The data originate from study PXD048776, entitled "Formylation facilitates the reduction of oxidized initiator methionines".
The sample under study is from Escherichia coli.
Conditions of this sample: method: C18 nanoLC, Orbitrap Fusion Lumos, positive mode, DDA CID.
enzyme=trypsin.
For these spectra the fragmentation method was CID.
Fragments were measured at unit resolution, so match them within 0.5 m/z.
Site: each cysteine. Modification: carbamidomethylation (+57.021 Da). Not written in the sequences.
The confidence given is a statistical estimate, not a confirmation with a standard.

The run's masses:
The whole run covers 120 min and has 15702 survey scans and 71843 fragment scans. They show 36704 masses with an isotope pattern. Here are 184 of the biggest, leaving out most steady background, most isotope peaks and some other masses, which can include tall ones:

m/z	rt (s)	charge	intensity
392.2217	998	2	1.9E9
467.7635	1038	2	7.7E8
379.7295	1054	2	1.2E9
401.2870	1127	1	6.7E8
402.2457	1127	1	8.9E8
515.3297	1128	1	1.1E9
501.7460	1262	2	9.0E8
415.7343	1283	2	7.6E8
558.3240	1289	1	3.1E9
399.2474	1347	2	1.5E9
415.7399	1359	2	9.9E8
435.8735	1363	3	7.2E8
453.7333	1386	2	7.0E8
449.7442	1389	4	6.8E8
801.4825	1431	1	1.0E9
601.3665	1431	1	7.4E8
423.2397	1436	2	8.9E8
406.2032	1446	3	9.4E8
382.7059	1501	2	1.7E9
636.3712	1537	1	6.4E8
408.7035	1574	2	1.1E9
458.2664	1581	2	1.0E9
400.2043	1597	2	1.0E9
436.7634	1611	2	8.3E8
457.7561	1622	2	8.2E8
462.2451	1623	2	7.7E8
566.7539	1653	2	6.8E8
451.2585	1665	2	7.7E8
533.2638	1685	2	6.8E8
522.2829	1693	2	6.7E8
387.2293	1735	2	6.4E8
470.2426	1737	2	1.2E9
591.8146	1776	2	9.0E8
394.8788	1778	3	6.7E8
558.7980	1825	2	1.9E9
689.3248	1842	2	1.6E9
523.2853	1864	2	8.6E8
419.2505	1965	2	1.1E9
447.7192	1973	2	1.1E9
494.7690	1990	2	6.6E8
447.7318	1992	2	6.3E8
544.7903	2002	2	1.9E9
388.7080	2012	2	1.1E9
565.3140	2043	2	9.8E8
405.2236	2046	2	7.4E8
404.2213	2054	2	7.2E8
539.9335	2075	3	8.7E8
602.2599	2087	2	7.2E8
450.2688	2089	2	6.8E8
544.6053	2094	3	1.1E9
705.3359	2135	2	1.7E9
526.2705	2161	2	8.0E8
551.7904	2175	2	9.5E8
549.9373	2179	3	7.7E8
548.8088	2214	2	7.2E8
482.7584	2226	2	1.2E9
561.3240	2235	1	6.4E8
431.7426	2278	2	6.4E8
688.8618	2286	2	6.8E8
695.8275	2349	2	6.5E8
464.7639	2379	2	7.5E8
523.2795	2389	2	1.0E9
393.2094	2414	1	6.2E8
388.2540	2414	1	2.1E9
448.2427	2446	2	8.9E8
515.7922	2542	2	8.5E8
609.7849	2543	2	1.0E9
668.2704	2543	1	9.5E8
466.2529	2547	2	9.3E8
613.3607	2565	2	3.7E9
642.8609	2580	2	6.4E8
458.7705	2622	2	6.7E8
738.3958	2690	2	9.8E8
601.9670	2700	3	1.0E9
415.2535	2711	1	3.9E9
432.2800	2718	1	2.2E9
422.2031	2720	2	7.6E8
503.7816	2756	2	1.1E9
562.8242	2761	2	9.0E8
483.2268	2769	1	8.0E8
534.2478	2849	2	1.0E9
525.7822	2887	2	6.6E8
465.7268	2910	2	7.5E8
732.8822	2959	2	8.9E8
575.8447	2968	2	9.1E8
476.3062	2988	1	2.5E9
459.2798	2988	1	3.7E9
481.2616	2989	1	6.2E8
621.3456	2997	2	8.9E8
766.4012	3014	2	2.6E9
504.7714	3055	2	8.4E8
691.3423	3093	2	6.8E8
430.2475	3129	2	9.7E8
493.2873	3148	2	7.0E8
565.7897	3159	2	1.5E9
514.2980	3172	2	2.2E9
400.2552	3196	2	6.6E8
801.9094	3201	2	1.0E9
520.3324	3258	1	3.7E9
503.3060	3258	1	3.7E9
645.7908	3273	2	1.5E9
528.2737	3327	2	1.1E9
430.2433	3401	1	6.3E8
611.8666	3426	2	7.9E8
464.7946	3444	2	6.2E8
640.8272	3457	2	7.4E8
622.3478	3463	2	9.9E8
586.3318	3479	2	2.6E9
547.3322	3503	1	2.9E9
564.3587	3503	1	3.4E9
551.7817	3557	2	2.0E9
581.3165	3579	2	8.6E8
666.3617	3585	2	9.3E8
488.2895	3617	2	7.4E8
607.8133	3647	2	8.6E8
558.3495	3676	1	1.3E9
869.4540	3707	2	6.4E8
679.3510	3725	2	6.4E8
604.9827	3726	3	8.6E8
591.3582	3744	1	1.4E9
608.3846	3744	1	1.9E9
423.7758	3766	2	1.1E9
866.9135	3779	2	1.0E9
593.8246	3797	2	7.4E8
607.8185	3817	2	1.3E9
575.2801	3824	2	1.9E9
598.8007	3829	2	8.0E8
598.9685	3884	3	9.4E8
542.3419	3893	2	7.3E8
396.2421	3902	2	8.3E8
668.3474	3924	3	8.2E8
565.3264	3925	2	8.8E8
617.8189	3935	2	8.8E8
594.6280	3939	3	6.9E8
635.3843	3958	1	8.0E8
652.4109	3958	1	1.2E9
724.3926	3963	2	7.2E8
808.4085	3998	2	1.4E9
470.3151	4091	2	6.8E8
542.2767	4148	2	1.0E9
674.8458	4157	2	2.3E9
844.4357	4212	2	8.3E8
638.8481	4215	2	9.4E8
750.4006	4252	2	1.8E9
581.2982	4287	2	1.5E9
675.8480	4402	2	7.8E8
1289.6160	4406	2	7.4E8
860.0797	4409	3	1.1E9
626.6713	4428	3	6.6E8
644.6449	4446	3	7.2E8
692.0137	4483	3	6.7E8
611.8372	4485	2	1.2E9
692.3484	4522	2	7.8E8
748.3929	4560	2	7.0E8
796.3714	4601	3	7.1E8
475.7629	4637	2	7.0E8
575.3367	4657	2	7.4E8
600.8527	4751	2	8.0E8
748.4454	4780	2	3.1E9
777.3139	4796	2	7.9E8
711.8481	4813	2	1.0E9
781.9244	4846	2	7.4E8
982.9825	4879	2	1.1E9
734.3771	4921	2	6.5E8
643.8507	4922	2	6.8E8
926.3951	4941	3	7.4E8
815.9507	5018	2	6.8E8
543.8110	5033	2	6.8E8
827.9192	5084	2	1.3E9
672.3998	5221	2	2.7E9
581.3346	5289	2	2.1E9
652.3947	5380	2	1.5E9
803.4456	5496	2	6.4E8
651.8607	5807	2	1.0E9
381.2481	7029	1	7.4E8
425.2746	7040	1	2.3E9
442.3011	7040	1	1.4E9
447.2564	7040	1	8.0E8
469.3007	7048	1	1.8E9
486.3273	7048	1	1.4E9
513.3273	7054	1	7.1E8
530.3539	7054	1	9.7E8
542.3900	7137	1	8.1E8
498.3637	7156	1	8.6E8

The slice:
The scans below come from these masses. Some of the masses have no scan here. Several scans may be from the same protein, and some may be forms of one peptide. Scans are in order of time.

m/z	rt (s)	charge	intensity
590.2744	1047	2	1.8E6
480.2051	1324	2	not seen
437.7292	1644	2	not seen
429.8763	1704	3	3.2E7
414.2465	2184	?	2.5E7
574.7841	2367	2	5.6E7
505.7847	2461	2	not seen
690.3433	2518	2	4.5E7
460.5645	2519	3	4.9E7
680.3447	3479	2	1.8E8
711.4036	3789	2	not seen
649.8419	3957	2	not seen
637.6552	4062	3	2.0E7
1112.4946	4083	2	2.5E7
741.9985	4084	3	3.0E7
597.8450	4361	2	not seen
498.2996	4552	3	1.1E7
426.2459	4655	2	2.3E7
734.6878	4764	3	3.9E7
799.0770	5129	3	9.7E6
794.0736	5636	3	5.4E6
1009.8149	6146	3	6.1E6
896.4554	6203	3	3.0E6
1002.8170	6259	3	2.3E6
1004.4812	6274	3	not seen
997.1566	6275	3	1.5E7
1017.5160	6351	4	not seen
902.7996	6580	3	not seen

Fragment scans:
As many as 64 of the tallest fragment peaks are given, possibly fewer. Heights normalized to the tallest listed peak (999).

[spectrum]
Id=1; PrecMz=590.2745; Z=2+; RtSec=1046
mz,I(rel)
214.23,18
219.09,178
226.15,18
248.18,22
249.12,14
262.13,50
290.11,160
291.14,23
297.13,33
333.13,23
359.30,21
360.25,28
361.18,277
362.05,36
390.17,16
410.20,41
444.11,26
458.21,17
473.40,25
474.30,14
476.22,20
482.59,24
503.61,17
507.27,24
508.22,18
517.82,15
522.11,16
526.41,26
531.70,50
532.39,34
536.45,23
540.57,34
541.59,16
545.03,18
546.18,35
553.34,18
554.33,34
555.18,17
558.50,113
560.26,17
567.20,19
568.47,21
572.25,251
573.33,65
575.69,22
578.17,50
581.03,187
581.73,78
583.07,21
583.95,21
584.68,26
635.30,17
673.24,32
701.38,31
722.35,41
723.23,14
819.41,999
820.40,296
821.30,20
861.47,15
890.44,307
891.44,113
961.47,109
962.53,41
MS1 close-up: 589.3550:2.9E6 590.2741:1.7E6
ID: M(+15.99)AAAPSGASTGSR (99%)
Interpreted peaks: 219.09 b2; 290.11 b3; 333.13 a4; 361.18 b4; 362.05 b4 13C; 410.20 y9²⁺; 507.27 y5; 581.03 precursor-H2O²⁺; 673.24 b8; 722.35 y8; 723.23 y8 13C; 819.41 y9; 820.40 y9 13C; 890.44 y10; 891.44 y10 13C; 961.47 y11; 962.53 y11 13C

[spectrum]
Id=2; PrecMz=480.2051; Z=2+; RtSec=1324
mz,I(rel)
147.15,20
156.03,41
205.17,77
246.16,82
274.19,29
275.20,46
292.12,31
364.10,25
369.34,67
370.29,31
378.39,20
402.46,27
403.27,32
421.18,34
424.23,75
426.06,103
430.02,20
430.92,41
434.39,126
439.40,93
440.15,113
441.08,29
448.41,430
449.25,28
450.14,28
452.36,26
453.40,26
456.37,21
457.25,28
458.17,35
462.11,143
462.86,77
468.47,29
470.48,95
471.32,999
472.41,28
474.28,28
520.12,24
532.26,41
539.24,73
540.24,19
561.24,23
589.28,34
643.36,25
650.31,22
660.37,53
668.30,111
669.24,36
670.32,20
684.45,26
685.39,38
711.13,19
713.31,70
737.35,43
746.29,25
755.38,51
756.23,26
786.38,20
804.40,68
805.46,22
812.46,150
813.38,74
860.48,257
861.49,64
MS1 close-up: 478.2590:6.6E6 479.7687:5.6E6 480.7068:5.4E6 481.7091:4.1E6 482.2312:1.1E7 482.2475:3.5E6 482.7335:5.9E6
ID: M(+15.99)GSEVFHH (99%)
Interpreted peaks: 156.03 y1; 205.17 b2; 274.19 b3-H2O; 292.12 b3; 421.18 b4; 440.15 y3; 441.08 y3 13C; 471.32 precursor-H2O²⁺; 520.12 b5; 539.24 y4; 540.24 y4 13C; 668.30 y5; 669.24 y5 13C; 737.35 y6-H2O; 755.38 y6; 756.23 y6 13C; 786.38 b7-H2O; 804.40 b7; 805.46 b7 13C; 812.46 y7; 813.38 y7 13C

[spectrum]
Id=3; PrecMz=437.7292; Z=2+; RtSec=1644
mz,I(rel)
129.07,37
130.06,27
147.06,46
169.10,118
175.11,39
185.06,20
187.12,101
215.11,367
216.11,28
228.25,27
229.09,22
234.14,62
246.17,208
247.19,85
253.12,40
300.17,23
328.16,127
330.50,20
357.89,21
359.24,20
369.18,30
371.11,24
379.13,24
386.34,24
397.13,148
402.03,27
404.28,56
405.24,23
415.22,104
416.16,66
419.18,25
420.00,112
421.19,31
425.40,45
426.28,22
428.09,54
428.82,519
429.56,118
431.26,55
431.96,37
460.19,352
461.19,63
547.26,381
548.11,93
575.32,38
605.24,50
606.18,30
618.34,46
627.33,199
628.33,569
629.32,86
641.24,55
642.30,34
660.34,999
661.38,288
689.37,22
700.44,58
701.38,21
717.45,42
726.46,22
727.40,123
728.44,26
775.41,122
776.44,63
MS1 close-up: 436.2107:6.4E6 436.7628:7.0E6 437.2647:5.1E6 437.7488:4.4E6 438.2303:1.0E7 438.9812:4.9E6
ID: VDLSPESK (99%)
Interpreted peaks: 129.07 y1-H2O; 147.06 y1; 187.12 a2; 215.11 b2; 234.14 y2; 300.17 a3; 328.16 b3; 397.13 b4-H2O; 415.22 b4; 428.82 precursor-H2O²⁺; 460.19 y4; 461.19 y4 13C; 547.26 y5; 548.11 y5 13C; 641.24 b6; 660.34 y6; 661.38 y6 13C; 775.41 y7; 776.44 y7 13C

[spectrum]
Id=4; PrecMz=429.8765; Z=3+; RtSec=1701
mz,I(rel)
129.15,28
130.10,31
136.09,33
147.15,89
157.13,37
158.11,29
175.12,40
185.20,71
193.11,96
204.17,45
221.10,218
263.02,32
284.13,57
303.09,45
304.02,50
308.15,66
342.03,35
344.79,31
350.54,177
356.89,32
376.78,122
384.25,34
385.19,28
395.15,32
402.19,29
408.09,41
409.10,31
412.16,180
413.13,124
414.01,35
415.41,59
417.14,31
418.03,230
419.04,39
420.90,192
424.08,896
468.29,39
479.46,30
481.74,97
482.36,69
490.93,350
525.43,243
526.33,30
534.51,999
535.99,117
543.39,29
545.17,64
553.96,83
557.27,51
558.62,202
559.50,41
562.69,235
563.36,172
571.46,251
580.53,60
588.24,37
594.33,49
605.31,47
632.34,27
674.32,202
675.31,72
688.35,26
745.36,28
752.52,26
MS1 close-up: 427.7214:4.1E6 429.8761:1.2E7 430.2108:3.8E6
ID: M(+31.99)GSEVFHHLAK (90%)
Interpreted peaks: 136.09 a1; 147.15 y1; 193.11 a2; 221.10 b2; 308.15 b3; 376.78 y6²⁺; 424.08 precursor-H2O³⁺; 468.29 y4; 490.93 y8²⁺; 525.43 y9-H2O²⁺; 534.51 y9²⁺; 535.99 b9²⁺; 553.96 y10-H2O²⁺; 562.69 y10²⁺ or b10-H2O²⁺; 571.46 b10²⁺; 605.31 y5; 752.52 y6

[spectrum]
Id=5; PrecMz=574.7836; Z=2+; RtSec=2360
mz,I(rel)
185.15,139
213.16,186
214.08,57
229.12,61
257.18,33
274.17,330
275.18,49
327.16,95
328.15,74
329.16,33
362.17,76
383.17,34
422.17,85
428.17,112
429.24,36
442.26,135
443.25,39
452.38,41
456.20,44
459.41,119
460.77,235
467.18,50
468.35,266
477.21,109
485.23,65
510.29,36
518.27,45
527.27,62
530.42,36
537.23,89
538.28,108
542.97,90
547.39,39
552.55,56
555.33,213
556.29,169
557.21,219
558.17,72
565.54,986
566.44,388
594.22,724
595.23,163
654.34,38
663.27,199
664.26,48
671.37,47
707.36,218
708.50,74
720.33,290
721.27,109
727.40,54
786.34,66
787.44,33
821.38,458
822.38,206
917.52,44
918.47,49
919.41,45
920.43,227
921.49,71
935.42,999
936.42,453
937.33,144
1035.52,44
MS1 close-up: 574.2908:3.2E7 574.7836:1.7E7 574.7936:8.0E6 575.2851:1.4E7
ID: IDVNLGDM(+15.99)QK (99%)
Interpreted peaks: 229.12 b2; 257.18 y2-H2O; 275.18 y2; 328.15 b3; 422.17 y3; 442.26 b4; 443.25 b4 13C; 460.77 y8²⁺; 518.27 y9²⁺; 537.23 y4; 538.28 b5-NH3; 555.33 b5; 565.54 precursor-H2O²⁺; 594.22 y5; 595.23 y5 13C; 707.36 y6; 708.50 y6 13C; 727.40 b7; 821.38 y7; 822.38 y7 13C; 920.43 y8; 921.49 y8 13C; 1035.52 y9

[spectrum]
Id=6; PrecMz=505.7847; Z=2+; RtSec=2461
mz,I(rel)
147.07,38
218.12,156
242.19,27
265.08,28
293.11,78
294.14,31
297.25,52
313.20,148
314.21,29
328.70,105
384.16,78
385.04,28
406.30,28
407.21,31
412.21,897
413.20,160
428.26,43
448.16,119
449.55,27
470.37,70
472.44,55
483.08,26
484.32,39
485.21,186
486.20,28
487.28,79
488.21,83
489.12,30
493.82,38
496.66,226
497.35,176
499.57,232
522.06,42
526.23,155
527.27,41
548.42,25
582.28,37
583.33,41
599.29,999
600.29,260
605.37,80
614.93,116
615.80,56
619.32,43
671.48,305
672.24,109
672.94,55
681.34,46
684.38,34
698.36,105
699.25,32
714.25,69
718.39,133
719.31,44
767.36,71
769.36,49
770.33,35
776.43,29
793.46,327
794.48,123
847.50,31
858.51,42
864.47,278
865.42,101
ID: AVAAVNGPIAQ (99%)
Interpreted peaks: 147.07 y1; 218.12 y2; 242.19 b3; 313.20 b4; 412.21 b5; 413.20 b5 13C; 428.26 y4; 485.21 y5; 486.20 y5 13C; 496.66 precursor-H2O²⁺; 526.23 b6; 527.27 b6 13C; 582.28 y6-NH3; 583.33 b7; 599.29 y6; 600.29 y6 13C; 681.34 y7-NH3; 698.36 y7; 699.25 y7 13C; 769.36 y8; 776.43 b9-NH3; 793.46 b9; 794.48 b9 13C; 847.50 b10-NH3; 864.47 b10; 865.42 b10 13C

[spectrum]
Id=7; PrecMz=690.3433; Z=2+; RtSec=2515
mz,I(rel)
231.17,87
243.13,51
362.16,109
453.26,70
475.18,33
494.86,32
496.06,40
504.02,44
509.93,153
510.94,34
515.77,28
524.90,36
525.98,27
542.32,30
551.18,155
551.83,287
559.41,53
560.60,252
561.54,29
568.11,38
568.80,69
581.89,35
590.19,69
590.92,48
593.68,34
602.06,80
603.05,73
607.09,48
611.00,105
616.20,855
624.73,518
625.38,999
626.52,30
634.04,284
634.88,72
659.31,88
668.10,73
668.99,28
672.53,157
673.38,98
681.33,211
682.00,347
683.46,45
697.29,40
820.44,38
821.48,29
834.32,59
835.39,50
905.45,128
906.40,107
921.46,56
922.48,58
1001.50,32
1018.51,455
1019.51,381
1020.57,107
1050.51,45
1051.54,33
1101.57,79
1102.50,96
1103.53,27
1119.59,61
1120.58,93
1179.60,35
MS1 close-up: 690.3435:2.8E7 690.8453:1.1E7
ID: ISEETHHALTEL (99%)
Interpreted peaks: 243.13 y2-H2O; 362.16 y3; 475.18 y4; 509.93 b9²⁺; 542.32 b5-H2O; 560.60 b10²⁺ or b5; 624.73 b11²⁺ or y11-H2O²⁺; 634.04 y11²⁺; 681.33 precursor-H2O²⁺; 683.46 y6; 697.29 b6; 820.44 y7; 834.32 b7; 905.45 b8; 921.46 y8; 1018.51 b9; 1050.51 y9; 1051.54 y9 13C; 1101.57 b10-H2O; 1119.59 b10; 1179.60 y10

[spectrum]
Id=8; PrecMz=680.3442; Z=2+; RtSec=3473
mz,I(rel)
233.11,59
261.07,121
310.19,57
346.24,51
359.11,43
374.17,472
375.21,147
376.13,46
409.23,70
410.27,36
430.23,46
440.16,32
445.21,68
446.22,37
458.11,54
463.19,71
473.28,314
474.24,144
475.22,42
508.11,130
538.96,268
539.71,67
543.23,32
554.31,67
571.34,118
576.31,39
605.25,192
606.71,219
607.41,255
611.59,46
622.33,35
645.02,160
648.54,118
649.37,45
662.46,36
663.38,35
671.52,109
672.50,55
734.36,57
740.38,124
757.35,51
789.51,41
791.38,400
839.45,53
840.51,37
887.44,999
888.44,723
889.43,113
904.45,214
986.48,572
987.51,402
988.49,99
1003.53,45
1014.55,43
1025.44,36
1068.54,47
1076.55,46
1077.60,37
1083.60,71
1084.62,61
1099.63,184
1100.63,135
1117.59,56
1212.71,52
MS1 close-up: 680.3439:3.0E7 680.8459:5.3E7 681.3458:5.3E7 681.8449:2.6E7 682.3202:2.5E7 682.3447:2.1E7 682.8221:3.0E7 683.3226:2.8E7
ID: M(+15.99)LIVPLRDEEE (99%)
Interpreted peaks: 233.11 a2; 261.07 b2; 346.24 a3; 374.17 b3; 375.21 b3 13C; 445.21 a4; 473.28 b4; 606.71 y10²⁺ or b10²⁺; 671.52 precursor-H2O²⁺; 839.45 b7; 887.44 y7; 888.44 y7 13C; 986.48 y8; 987.51 y8 13C; 1083.60 b9; 1084.62 b9 13C; 1099.63 y9; 1100.63 y9 13C

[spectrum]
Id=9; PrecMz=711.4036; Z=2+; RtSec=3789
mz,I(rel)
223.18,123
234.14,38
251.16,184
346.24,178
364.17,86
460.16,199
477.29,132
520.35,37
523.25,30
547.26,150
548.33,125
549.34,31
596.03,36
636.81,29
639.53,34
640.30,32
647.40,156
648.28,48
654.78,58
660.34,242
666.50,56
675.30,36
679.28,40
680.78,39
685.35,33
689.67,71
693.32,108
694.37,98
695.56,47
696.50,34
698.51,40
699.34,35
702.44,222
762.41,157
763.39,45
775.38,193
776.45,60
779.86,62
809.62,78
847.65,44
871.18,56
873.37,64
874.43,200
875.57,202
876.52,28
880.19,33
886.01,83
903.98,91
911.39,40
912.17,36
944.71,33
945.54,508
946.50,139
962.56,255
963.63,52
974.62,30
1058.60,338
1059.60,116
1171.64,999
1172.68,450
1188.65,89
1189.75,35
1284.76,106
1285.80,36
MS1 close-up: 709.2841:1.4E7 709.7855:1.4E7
Relative to scan 3, this peptide measures about 547.35 Da heavier. Shared peaks include scan 3's y2, y4, y5, y6 and y7. Moved by the same mass: that scan's b2 to 762.41 (b7 here), b3 to 875.57 (b8 here), b4 to 962.56 (b9 here), b6 to 1188.65 (b11 here).
ID: HILIAVDLSPESK (99%)
Interpreted peaks: 223.18 a2; 234.14 y2; 251.16 b2; 346.24 b3-H2O; 364.17 b3; 460.16 y4; 477.29 b4; 520.35 a5; 547.26 y5; 548.33 b5; 549.34 b5 13C; 647.40 b6; 648.28 b6 13C; 660.34 y6; 702.44 precursor-H2O²⁺; 762.41 b7; 763.39 b7 13C; 775.38 y7; 776.45 y7 13C; 874.43 y8; 875.57 b8; 876.52 b8 13C; 945.54 y9; 946.50 y9 13C; 962.56 b9; 963.63 b9 13C; 1058.60 y10; 1171.64 y11; 1172.68 y11 13C; 1188.65 b11; 1189.75 b11 13C; 1284.76 y12; 1285.80 y12 13C

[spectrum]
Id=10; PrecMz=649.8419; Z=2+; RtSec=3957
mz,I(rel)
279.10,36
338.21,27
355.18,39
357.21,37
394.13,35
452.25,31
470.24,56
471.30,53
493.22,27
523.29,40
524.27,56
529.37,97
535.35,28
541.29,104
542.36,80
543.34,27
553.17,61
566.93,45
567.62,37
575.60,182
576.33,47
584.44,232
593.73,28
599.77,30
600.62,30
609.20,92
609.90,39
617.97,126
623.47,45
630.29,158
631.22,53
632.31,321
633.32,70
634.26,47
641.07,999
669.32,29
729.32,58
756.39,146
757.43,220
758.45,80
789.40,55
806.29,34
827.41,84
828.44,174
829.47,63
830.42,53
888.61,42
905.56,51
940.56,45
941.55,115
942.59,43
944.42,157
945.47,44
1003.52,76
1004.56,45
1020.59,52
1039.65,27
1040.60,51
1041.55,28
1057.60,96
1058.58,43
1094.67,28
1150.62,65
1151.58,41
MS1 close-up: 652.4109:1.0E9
ID: QLINTVHVDM(+15.99)L (99%)
Interpreted peaks: 279.10 y2; 338.21 b3-NH3; 355.18 b3; 394.13 y3; 452.25 b4-NH3; 493.22 y4; 529.37 y9²⁺; 584.44 b10²⁺; 630.29 y5; 631.22 y5 13C; 641.07 precursor-H2O²⁺; 669.32 b6; 729.32 y6; 789.40 b7-NH3; 888.61 b8-NH3; 905.56 b8; 944.42 y8; 945.47 y8 13C; 1003.52 b9-NH3; 1004.56 b9-NH3 13C; 1020.59 b9; 1039.65 y9-H2O; 1040.60 y9-NH3; 1041.55 y9-NH3 13C; 1057.60 y9; 1058.58 y9 13C; 1150.62 b10-NH3; 1151.58 b10-NH3 13C

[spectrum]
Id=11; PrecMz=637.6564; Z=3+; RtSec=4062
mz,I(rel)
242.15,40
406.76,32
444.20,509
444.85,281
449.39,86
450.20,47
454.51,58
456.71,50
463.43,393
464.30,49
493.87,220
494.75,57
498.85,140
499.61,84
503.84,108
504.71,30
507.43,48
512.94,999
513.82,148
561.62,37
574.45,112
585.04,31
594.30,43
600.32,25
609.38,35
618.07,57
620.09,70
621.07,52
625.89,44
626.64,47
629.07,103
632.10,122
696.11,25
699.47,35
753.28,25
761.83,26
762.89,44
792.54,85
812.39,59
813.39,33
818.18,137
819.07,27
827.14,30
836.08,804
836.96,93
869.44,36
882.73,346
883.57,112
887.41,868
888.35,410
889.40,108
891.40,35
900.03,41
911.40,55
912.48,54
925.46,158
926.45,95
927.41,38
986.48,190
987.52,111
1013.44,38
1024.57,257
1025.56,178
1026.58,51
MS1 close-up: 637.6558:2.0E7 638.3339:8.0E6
Against scan 8, this peptide measures about 551.27 Da heavier. Shared peaks include that scan's y7 and y8. Shifted by that mass: that scan's b2 to 812.39 (b7 here), b3 to 925.46 (b8 here), b4 to 1024.57 (b9 here).
ID: TVHVDM(+15.99)LIVPLRDEEE (99%)
Interpreted peaks: 444.20 y7²⁺; 463.43 b8²⁺; 493.87 y8²⁺; 503.84 b9-H2O²⁺; 512.94 b9²⁺; 618.07 b11²⁺; 696.11 b12²⁺; 699.47 b6; 812.39 b7; 813.39 b7 13C; 818.18 b14²⁺; 869.44 y7-H2O; 882.73 b15²⁺; 887.41 y7; 888.35 y7 13C; 925.46 b8; 926.45 b8 13C; 986.48 y8; 987.52 y8 13C; 1024.57 b9; 1025.56 b9 13C

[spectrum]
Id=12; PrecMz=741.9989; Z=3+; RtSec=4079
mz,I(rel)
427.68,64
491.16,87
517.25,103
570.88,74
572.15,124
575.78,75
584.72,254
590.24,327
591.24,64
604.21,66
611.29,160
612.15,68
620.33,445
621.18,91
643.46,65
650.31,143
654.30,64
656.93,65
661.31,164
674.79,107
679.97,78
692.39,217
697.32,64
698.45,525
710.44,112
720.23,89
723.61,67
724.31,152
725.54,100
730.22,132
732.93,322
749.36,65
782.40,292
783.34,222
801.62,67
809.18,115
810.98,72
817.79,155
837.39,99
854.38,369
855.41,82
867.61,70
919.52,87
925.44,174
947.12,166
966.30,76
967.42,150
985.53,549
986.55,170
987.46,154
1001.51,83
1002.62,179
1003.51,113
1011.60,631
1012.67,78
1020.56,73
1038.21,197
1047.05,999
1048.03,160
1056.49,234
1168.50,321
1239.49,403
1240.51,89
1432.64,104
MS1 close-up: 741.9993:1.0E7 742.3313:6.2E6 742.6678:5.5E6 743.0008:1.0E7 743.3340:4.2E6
ID: GM(+15.99)NTAVGDEGGYAPNLGSNAEAL (90%)
Interpreted peaks: 491.16 b5; 517.25 y5; 572.15 b6-H2O; 575.78 b12-H2O²⁺; 584.72 b12²⁺; 590.24 b6; 591.24 b6 13C; 604.21 y6; 611.29 b13-H2O²⁺; 620.33 b13²⁺; 661.31 y7; 782.40 b16²⁺; 810.98 b17²⁺; 854.38 b18²⁺; 947.12 b20²⁺; 967.42 y10-H2O; 985.53 y10; 986.55 y10 13C; 1002.62 b21-H2O²⁺; 1011.60 b21²⁺; 1047.05 b22²⁺; 1056.49 y11; 1168.50 b12; 1239.49 b13; 1240.51 b13 13C

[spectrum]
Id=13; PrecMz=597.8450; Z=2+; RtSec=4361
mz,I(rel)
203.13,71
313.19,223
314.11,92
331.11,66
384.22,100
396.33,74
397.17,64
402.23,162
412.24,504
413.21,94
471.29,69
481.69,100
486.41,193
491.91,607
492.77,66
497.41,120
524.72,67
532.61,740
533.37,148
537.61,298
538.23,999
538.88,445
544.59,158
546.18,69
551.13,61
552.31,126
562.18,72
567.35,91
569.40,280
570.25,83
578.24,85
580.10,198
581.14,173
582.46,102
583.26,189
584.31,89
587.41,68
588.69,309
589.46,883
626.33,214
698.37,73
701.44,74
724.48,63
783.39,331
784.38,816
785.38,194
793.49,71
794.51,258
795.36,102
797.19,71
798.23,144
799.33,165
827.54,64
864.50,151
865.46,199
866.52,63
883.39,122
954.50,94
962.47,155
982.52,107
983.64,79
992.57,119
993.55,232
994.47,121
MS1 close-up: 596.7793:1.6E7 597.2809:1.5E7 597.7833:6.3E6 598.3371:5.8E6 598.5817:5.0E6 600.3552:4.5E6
Relative to scan 6, the neutral mass is about 184.12 Da heavier. Recurring here: scan 6's b4, b5, b7, b9 and b10. Moved by the same mass: that scan's y1 to 331.11 (y3 here), y2 to 402.23 (y4 here), y6 to 783.39 (y8 here).
ID: AVAAVNGPIAQAL (99%)
Interpreted peaks: 203.13 y2; 313.19 b4; 331.11 y3; 384.22 a5 or y4-H2O; 402.23 y4; 412.24 b5; 413.21 b5 13C; 583.26 b7; 584.31 b7 13C; 588.69 precursor-H2O²⁺; 783.39 y8; 793.49 b9; 864.50 b10; 865.46 y9-NH3; 866.52 y9-NH3 13C; 992.57 b11

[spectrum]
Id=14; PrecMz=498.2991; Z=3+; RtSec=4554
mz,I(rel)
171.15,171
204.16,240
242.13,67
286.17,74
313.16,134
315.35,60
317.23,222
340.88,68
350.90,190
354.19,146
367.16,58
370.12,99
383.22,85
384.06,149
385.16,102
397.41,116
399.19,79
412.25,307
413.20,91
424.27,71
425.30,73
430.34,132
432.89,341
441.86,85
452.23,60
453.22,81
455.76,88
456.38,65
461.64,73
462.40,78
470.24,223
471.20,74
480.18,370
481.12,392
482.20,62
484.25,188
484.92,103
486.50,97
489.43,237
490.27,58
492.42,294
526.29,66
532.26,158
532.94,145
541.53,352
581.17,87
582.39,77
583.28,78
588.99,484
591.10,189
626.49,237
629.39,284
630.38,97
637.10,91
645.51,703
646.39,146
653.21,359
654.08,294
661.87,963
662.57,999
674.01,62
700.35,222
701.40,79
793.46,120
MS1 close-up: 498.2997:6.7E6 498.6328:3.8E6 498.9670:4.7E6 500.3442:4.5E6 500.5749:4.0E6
Compared with scan 13, the neutral mass is about 298.20 Da heavier. The peaks in common include that scan's b4, b5, b7 and b9. Moved by the same mass: that scan's y3 to 629.39 (y6 here), y4 to 700.35 (y7 here).
ID: AVAAVNGPIAQALIGK (99%)
Interpreted peaks: 171.15 b2; 204.16 y2; 242.13 b3; 313.16 b4; 315.35 y6²⁺; 317.23 y3; 340.88 b8²⁺; 350.90 y7²⁺; 397.41 b9²⁺; 412.25 b5; 413.20 b5 13C; 430.34 y4; 432.89 b10²⁺; 455.76 y9²⁺; 484.25 y10²⁺ or y5-NH3; 492.42 precursor-H2O³⁺; 526.29 b6; 532.26 b12²⁺; 541.53 y11²⁺; 583.28 b7; 588.99 b13²⁺; 591.10 y12²⁺; 626.49 y13²⁺; 629.39 y6; 630.38 y6 13C; 645.51 b14²⁺; 661.87 y14²⁺; 674.01 b15²⁺; 700.35 y7; 701.40 y7 13C; 793.46 b9

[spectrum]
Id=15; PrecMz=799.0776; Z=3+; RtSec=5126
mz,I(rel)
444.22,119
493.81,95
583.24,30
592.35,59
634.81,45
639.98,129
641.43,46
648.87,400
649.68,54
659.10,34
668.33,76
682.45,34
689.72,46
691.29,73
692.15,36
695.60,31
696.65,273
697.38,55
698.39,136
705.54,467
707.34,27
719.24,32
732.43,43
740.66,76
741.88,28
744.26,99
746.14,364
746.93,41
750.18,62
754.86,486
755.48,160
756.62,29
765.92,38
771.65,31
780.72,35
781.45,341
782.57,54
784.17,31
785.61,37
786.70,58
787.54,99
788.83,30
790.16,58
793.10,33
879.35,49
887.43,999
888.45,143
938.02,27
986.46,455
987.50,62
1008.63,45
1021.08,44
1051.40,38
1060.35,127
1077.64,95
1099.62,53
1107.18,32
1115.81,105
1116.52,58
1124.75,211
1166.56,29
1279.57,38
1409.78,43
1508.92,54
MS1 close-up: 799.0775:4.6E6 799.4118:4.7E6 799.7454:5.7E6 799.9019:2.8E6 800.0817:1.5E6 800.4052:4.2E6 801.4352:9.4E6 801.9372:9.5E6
Relative to scan 11, the neutral mass is about 484.26 Da heavier. Shared peaks include that scan's y7, y8 and y8²⁺. Moved by the same mass, divided by the ion's charge: scan 11's b8 to 1409.78 (b12 here), b8²⁺ to 705.54 (b12²⁺ here), b9 to 1508.92 (b13 here), b9²⁺ to 754.86 (b13²⁺ here), b12²⁺ to 938.02 (b16²⁺ here).
ID: QLINTVHVDM(+31.99)LIVPLRDEEE (85%)
Interpreted peaks: 444.22 y7²⁺ or b8-H2O²⁺; 493.81 y8²⁺; 592.35 b10²⁺; 639.98 b11-H2O²⁺; 648.87 b11²⁺; 696.65 b12-H2O²⁺; 705.54 b12²⁺; 744.26 b19-H2O³⁺; 746.14 y12²⁺; 754.86 b13²⁺; 887.43 y7; 888.45 y7 13C; 938.02 b16²⁺; 986.46 y8; 987.50 y8 13C; 1021.08 y17²⁺; 1060.35 b18²⁺; 1077.64 y18²⁺; 1099.62 y9; 1115.81 b19-H2O²⁺; 1124.75 b19²⁺; 1409.78 b12; 1508.92 b13

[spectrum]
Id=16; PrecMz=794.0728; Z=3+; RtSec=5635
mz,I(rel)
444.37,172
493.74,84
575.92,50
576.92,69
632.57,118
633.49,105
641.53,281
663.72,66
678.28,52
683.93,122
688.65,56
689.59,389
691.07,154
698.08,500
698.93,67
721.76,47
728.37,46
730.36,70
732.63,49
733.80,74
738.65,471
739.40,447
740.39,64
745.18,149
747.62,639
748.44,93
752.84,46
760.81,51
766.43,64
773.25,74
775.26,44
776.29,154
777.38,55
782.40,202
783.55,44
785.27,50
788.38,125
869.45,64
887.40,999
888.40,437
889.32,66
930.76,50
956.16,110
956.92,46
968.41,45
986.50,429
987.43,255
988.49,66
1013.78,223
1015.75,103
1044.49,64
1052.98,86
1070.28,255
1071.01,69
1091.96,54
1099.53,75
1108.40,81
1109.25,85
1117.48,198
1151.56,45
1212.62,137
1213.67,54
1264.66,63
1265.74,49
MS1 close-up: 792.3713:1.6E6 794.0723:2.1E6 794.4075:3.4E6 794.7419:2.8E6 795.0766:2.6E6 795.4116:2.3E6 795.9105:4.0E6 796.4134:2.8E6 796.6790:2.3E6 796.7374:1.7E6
Against scan 11, the neutral mass is about 469.25 Da heavier. Shared peaks include that scan's y7, y7²⁺, y8 and y8²⁺. Shifted by that mass, divided by the ion's charge: scan 11's b8²⁺ to 698.08 (b12²⁺ here), b9²⁺ to 747.62 (b13²⁺ here), b12²⁺ to 930.76 (b16²⁺ here), b14²⁺ to 1052.98 (b18²⁺ here).
ID: QLIN(+0.98)TVHVDM(+15.99)LIVPLRDEEE (90%)
Interpreted peaks: 444.37 y7²⁺; 493.74 y8²⁺; 632.57 b11-H2O²⁺; 641.53 b11²⁺; 698.08 b12²⁺; 745.18 b19³⁺; 747.62 b13²⁺; 788.38 precursor-H2O³⁺; 869.45 y7-H2O; 887.40 y7; 888.40 y7 13C; 930.76 b16²⁺; 956.16 y16²⁺; 968.41 y8-H2O; 986.50 y8; 987.43 y8 13C; 1013.78 y17²⁺; 1052.98 b18²⁺; 1070.28 y18²⁺; 1099.53 y9; 1117.48 b19²⁺ or y19-H2O²⁺; 1212.62 y10; 1213.67 y10 13C

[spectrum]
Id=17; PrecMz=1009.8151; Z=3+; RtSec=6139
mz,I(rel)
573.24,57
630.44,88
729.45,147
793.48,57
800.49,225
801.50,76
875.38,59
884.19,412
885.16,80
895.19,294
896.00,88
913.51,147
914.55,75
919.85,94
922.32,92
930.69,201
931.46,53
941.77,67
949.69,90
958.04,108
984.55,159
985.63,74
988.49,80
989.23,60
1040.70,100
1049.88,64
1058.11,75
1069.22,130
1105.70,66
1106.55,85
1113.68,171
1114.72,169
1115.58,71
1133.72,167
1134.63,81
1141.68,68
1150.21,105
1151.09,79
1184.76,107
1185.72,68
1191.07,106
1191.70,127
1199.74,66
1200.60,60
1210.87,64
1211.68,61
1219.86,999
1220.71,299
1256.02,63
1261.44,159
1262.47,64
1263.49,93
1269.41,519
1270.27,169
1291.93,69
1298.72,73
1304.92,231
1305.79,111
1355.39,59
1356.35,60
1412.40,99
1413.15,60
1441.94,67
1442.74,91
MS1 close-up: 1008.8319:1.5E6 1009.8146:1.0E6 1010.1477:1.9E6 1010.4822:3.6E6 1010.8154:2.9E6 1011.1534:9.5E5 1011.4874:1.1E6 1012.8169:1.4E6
ID: GM(+15.99)NTAVGDEGGYAPNLGSNAEALAVIAEAVK with a sodium ion in place of a proton (+21.982 Da) (unlocalised) (90%)
Interpreted peaks: 573.24 b6-NH3; 630.44 y6; 729.45 y7; 793.48 b16²⁺; 800.49 y8; 801.50 y8 13C; 884.19 y18²⁺; 913.51 y9 or b19-H2O²⁺; 919.85 y19²⁺; 922.32 b19²⁺; 958.04 b20²⁺; 984.55 y10; 985.63 y10 13C; 1113.68 y11; 1133.72 y23²⁺; 1150.21 b24²⁺; 1184.76 y12; 1185.72 y12 13C; 1199.74 b25²⁺; 1219.86 y25²⁺; 1256.02 b26²⁺; 1261.44 b13; 1262.47 b13 13C; 1269.41 y26²⁺; 1298.72 y13; 1304.92 y27²⁺; 1355.39 y28²⁺; 1356.35 b28²⁺; 1412.40 y29²⁺; 1442.74 y15

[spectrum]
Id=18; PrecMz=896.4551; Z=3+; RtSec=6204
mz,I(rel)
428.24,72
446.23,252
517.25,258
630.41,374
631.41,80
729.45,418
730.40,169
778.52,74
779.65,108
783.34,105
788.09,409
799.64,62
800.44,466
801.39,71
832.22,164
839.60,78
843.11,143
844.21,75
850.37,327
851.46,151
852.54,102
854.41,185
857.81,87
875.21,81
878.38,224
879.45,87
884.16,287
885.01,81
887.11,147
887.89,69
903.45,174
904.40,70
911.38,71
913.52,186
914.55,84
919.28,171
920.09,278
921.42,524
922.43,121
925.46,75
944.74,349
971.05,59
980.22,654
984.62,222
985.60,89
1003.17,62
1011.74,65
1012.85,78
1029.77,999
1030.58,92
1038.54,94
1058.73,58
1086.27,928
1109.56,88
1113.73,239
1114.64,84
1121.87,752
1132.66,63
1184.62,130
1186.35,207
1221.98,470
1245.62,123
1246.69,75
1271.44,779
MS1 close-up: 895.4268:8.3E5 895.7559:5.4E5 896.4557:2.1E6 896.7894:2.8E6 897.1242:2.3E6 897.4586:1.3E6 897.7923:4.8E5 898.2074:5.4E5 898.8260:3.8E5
Relative to scan 17, this peptide measures about 340.08 Da lighter. Shared peaks include that scan's y6, y7, y8, y10, y11, y12 and y18²⁺. Shifted by that mass, divided by the ion's charge: that scan's b13 to 921.42 (b10 here), b20²⁺ to 788.09 (b17²⁺ here), b24²⁺ to 980.22 (b21²⁺ here), b26²⁺ to 1086.27 (b23²⁺ here), b28²⁺ to 1186.35 (b25²⁺ here).
ID: TAVGDEGGYAPNLGSNAEALAVIAEAVK (90%)
Interpreted peaks: 428.24 y4-H2O; 446.23 y4; 517.25 y5; 630.41 y6; 631.41 y6 13C; 729.45 y7; 730.40 y7 13C; 778.52 y16²⁺; 788.09 b17²⁺; 800.44 y8; 801.39 y8 13C; 850.37 b9; 851.46 b9 13C; 884.16 y18²⁺; 903.45 b10-H2O; 904.40 b10-H2O 13C; 913.52 y9; 914.55 y9 13C; 921.42 b10; 922.43 b10 13C; 944.74 b20²⁺; 971.05 b21-H2O²⁺; 980.22 b21²⁺; 984.62 y10; 985.60 y10 13C; 1029.77 y21²⁺ or b22²⁺; 1086.27 b23²⁺; 1113.73 y11; 1114.64 y11 13C; 1121.87 b24²⁺; 1132.66 b12; 1184.62 y12; 1186.35 b25²⁺; 1221.98 b26²⁺; 1245.62 b13; 1246.69 b13 13C; 1271.44 b27²⁺

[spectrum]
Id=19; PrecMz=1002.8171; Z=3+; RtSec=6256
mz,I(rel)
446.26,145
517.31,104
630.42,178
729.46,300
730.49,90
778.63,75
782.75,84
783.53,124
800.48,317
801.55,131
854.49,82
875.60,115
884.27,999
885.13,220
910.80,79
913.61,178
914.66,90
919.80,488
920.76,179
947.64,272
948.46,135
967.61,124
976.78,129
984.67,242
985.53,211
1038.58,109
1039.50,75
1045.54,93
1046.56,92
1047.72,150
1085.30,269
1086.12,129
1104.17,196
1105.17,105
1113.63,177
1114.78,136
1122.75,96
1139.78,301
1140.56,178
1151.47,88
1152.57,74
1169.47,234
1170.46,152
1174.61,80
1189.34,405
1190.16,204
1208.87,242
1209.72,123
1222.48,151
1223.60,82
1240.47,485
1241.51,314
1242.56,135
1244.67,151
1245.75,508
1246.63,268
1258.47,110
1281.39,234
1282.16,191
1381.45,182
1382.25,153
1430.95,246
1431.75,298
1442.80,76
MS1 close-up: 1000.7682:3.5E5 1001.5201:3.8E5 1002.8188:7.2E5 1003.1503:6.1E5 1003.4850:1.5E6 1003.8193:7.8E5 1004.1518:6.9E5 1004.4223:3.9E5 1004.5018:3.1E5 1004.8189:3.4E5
Compared with scan 17, the neutral mass is about 20.99 Da lighter. The peaks in common include scan 17's y6, y7, y8, y10, y11, y15, y18²⁺ and y19²⁺. Shifted by that mass, divided by the ion's charge: that scan's b13 to 1240.47, b16²⁺ to 782.75, b20²⁺ to 947.64, b24²⁺ to 1139.78, b25²⁺ to 1189.34.
ID: GM(+15.99)N(+0.98)TAVGDEGGYAPNLGSNAEALAVIAEAVK (80%)
Interpreted peaks: 446.26 y4; 517.31 y5; 630.42 y6; 729.46 y7; 730.49 y7 13C; 778.63 y16²⁺; 782.75 b16²⁺; 800.48 y8; 801.55 y8 13C; 884.27 y18²⁺; 913.61 y9; 914.66 y9 13C; 919.80 y19²⁺; 947.64 b20²⁺; 967.61 y10-NH3; 984.67 y10; 1038.58 b22-H2O²⁺; 1047.72 b22²⁺; 1104.17 b23²⁺; 1113.63 y11; 1114.78 y11 13C; 1122.75 y23²⁺; 1139.78 b24²⁺; 1151.47 b12-H2O; 1152.57 b12-H2O 13C; 1169.47 b12; 1170.46 b12 13C; 1189.34 b25²⁺; 1208.87 y25²⁺; 1222.48 b13-H2O; 1223.60 b13-H2O 13C; 1240.47 b13; 1241.51 b13 13C; 1245.75 b26²⁺; 1258.47 y26²⁺; 1281.39 b27²⁺; 1381.45 b29²⁺; 1430.95 b30²⁺; 1442.80 y15

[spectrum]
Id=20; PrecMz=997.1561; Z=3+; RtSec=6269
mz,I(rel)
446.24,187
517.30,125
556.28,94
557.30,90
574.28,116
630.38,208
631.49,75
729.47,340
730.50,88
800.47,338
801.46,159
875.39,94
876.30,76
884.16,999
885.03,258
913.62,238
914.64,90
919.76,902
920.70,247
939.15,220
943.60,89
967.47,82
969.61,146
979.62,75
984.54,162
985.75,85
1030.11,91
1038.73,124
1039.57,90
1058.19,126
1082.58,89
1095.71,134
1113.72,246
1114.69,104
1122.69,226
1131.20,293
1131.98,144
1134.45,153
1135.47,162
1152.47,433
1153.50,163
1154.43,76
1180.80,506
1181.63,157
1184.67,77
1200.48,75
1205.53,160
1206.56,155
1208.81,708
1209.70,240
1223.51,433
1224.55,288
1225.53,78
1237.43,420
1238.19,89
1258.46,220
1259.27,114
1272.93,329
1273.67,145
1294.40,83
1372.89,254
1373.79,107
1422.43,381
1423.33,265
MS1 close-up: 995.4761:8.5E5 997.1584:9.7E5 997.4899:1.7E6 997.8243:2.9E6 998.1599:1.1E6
Relative to scan 18, the neutral mass is about 302.10 Da heavier. Recurring here: scan 18's y6, y7, y8, y9, y10, y11, y12 and y18²⁺. Moved by the same mass, divided by the ion's charge: scan 18's b9 to 1152.47 (b12 here), b10 to 1223.51 (b13 here), b17²⁺ to 939.15 (b20²⁺ here), b21²⁺ to 1131.20 (b24²⁺ here), b23²⁺ to 1237.43 (b26²⁺ here).
ID: GMNTAVGDEGGYAPNLGSNAEALAVIAEAVK (99%)
Interpreted peaks: 446.24 y4; 517.30 y5; 556.28 b6-H2O; 574.28 b6; 630.38 y6; 631.49 y6 13C; 729.47 y7; 730.50 y7 13C; 800.47 y8; 801.46 y8 13C; 875.39 b9; 884.16 y18²⁺; 913.62 y9; 914.64 y9 13C; 919.76 y19²⁺; 939.15 b20²⁺; 984.54 y10; 1058.19 y22²⁺; 1095.71 b23²⁺ or y11-H2O; 1113.72 y11; 1114.69 y11 13C; 1122.69 y23²⁺; 1131.20 b24²⁺; 1134.45 b12-H2O; 1135.47 b12-NH3; 1152.47 b12; 1153.50 b12 13C; 1180.80 b25²⁺; 1184.67 y12; 1205.53 b13-H2O; 1208.81 y25²⁺; 1223.51 b13; 1224.55 b13 13C; 1237.43 b26²⁺; 1258.46 y26²⁺; 1272.93 b27²⁺; 1372.89 b29²⁺; 1422.43 b30²⁺

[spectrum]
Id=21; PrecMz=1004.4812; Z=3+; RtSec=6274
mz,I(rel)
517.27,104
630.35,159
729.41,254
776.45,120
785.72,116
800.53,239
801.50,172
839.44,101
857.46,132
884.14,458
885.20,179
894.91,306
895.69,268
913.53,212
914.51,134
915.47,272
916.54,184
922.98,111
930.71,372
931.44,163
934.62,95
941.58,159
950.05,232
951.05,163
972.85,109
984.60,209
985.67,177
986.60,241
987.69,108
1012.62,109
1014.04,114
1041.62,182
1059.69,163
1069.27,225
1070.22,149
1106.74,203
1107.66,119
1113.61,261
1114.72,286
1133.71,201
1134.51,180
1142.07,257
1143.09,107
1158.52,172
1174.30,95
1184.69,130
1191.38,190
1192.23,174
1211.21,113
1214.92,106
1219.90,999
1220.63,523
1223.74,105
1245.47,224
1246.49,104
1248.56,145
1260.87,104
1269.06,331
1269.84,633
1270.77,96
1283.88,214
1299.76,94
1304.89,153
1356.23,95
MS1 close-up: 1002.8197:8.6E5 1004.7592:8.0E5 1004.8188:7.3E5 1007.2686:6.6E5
Against scan 17, this peptide measures about 16.00 Da lighter. Shared peaks include scan 17's y10, y11, y12, y18²⁺, y23²⁺, y25²⁺, y26²⁺ and y27²⁺. Moved by the same mass, divided by the ion's charge: that scan's b13 to 1245.47, b20²⁺ to 950.05, b24²⁺ to 1142.07.
ID: GMNTAVGDEGGYAPNLGSNAEALAVIAEAVK with a sodium ion in place of a proton (+21.982 Da) (unlocalised) (90%)
Interpreted peaks: 517.27 y5; 630.35 y6; 729.41 y7; 776.45 b16-H2O²⁺; 800.53 y8; 857.46 b18²⁺; 884.14 y18²⁺; 913.53 y9; 950.05 b20²⁺; 984.60 y10; 1106.74 b23²⁺; 1113.61 y11; 1133.71 y23²⁺; 1142.07 b24²⁺; 1184.69 y12; 1191.38 y24²⁺ or b25²⁺; 1219.90 y25²⁺; 1245.47 b13; 1246.49 b13 13C; 1248.56 b26²⁺; 1269.06 y26²⁺; 1304.89 y27²⁺

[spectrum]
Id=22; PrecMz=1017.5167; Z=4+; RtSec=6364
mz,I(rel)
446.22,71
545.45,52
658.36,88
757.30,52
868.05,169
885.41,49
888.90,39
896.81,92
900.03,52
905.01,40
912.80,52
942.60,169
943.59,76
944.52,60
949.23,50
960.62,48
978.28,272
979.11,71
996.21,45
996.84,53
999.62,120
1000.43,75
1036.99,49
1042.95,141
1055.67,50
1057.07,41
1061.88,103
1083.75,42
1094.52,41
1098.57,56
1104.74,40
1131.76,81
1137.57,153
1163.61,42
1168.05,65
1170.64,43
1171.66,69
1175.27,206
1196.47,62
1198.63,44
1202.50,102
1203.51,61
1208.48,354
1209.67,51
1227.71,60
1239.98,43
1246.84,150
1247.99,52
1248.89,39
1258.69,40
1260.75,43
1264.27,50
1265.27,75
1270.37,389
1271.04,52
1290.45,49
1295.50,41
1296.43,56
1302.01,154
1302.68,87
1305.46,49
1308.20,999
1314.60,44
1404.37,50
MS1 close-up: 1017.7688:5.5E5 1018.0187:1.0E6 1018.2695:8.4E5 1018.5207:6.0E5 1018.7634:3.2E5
ID: ISEETHHALTELSTNAGYPITETLSGSGDLGQVLVDAIK (99%)
Interpreted peaks: 446.22 y4; 545.45 y5; 658.36 y6; 757.30 y7; 868.05 b16²⁺; 885.41 y8; 896.81 b17²⁺; 942.60 y9; 943.59 y9 13C; 978.28 b18²⁺; 999.62 y20-H2O²⁺; 1055.67 y10; 1057.07 y21²⁺; 1061.88 b31³⁺; 1137.57 b33³⁺; 1170.64 y11; 1175.27 b34³⁺; 1202.50 y24²⁺; 1227.71 y12; 1246.84 y36³⁺; 1270.37 b37³⁺; 1314.60 y13

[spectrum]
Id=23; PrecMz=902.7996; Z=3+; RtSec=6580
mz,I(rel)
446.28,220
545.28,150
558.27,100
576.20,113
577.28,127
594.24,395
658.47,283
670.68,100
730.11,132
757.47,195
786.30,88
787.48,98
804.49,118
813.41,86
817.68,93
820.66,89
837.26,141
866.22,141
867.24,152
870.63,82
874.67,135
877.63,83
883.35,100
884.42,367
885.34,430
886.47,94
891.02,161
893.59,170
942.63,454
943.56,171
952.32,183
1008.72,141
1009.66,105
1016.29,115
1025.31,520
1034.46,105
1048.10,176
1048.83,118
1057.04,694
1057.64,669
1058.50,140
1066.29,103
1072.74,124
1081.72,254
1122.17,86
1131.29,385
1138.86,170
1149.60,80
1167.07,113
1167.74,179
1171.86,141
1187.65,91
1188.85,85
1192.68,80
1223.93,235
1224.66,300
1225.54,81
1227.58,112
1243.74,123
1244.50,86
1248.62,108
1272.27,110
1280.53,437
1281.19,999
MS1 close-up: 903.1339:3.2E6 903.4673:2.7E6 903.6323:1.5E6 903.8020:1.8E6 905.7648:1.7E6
Compared with scan 22, this peptide measures about 1360.66 Da lighter. The peaks in common include that scan's y4, y5, y6, y7, y8, y9, y12 and y21²⁺.
ID: STNAGYPITETLSGSGDLGQVLVDAIK (99%)
Interpreted peaks: 446.28 y4; 545.28 y5; 576.20 b6-H2O; 594.24 b6; 658.47 y6; 730.11 y15²⁺; 757.47 y7; 786.30 y16²⁺ or b8-H2O; 804.49 b8; 837.26 y17²⁺; 885.34 y8; 886.47 y8 13C; 942.63 y9; 943.56 y9 13C; 952.32 y19²⁺; 1008.72 y20²⁺; 1025.31 b21²⁺; 1034.46 b10; 1057.04 y21²⁺; 1081.72 b22²⁺; 1122.17 b23-H2O²⁺; 1131.29 b23²⁺; 1138.86 y22²⁺; 1167.07 y23²⁺; 1227.58 y12; 1248.62 b12; 1280.53 b26²⁺

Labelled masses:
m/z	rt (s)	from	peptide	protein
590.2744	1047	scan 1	M(+15.99)AAAPSGASTGSR	eno
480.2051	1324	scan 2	M(+15.99)GSEVFHH	eno
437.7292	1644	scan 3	VDLSPESK	uspA
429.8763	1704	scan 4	M(+31.99)GSEVFHHLAK	eno
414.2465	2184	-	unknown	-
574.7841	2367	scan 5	IDVNLGDM(+15.99)QK	uspA
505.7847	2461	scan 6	AVAAVNGPIAQ	eno
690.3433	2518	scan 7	ISEETHHALTEL	uspA
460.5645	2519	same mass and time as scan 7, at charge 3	ISEETHHALTEL	uspA
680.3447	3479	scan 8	M(+15.99)LIVPLRDEEE	uspA
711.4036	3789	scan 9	HILIAVDLSPESK	uspA
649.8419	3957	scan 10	QLINTVHVDM(+15.99)L	uspA
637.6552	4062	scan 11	TVHVDM(+15.99)LIVPLRDEEE	uspA
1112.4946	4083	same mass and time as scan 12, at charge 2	GM(+15.99)NTAVGDEGGYAPNLGSNAEAL	eno
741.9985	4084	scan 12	GM(+15.99)NTAVGDEGGYAPNLGSNAEAL	eno
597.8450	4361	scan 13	AVAAVNGPIAQAL	eno
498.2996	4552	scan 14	AVAAVNGPIAQALIGK	eno
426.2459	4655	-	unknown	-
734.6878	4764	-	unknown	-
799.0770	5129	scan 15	QLINTVHVDM(+31.99)LIVPLRDEEE	uspA
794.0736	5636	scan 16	QLIN(+0.98)TVHVDM(+15.99)LIVPLRDEEE	uspA
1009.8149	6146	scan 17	GM(+15.99)NTAVGDEGGYAPNLGSNAEALAVIAEAVK + a sodium ion in place of a proton (+21.982 Da) (site open)	eno
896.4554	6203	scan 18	TAVGDEGGYAPNLGSNAEALAVIAEAVK	eno
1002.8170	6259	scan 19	GM(+15.99)N(+0.98)TAVGDEGGYAPNLGSNAEALAVIAEAVK (uncertain)	eno, if the peptide is right
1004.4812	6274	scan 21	GMNTAVGDEGGYAPNLGSNAEALAVIAEAVK plus a sodium ion in place of a proton (+21.982 Da), site not determined	eno
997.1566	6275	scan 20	GMNTAVGDEGGYAPNLGSNAEALAVIAEAVK	eno
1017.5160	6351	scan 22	ISEETHHALTELSTNAGYPITETLSGSGDLGQVLVDAIK	uspA
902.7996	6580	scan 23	STNAGYPITETLSGSGDLGQVLVDAIK	uspA

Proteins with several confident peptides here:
- Scans 1, 2, 4, 6, 12, 13, 14, 17, 18, 20 and 21: 9 peptides of Enolase (eno, P0A6Q1). These scans cover residues 34-46, 67-82, 185-195 and 201-231 of its 432 residues. Scan 19 may belong here too.
- Scans 3, 5, 7, 8, 9, 10, 11, 15, 16, 22 and 23: 10 peptides of Universal stress protein A (uspA, P0AED2). These scans cover residues 5-17, 51-60, 62-100 and 125-144 of its 144 residues.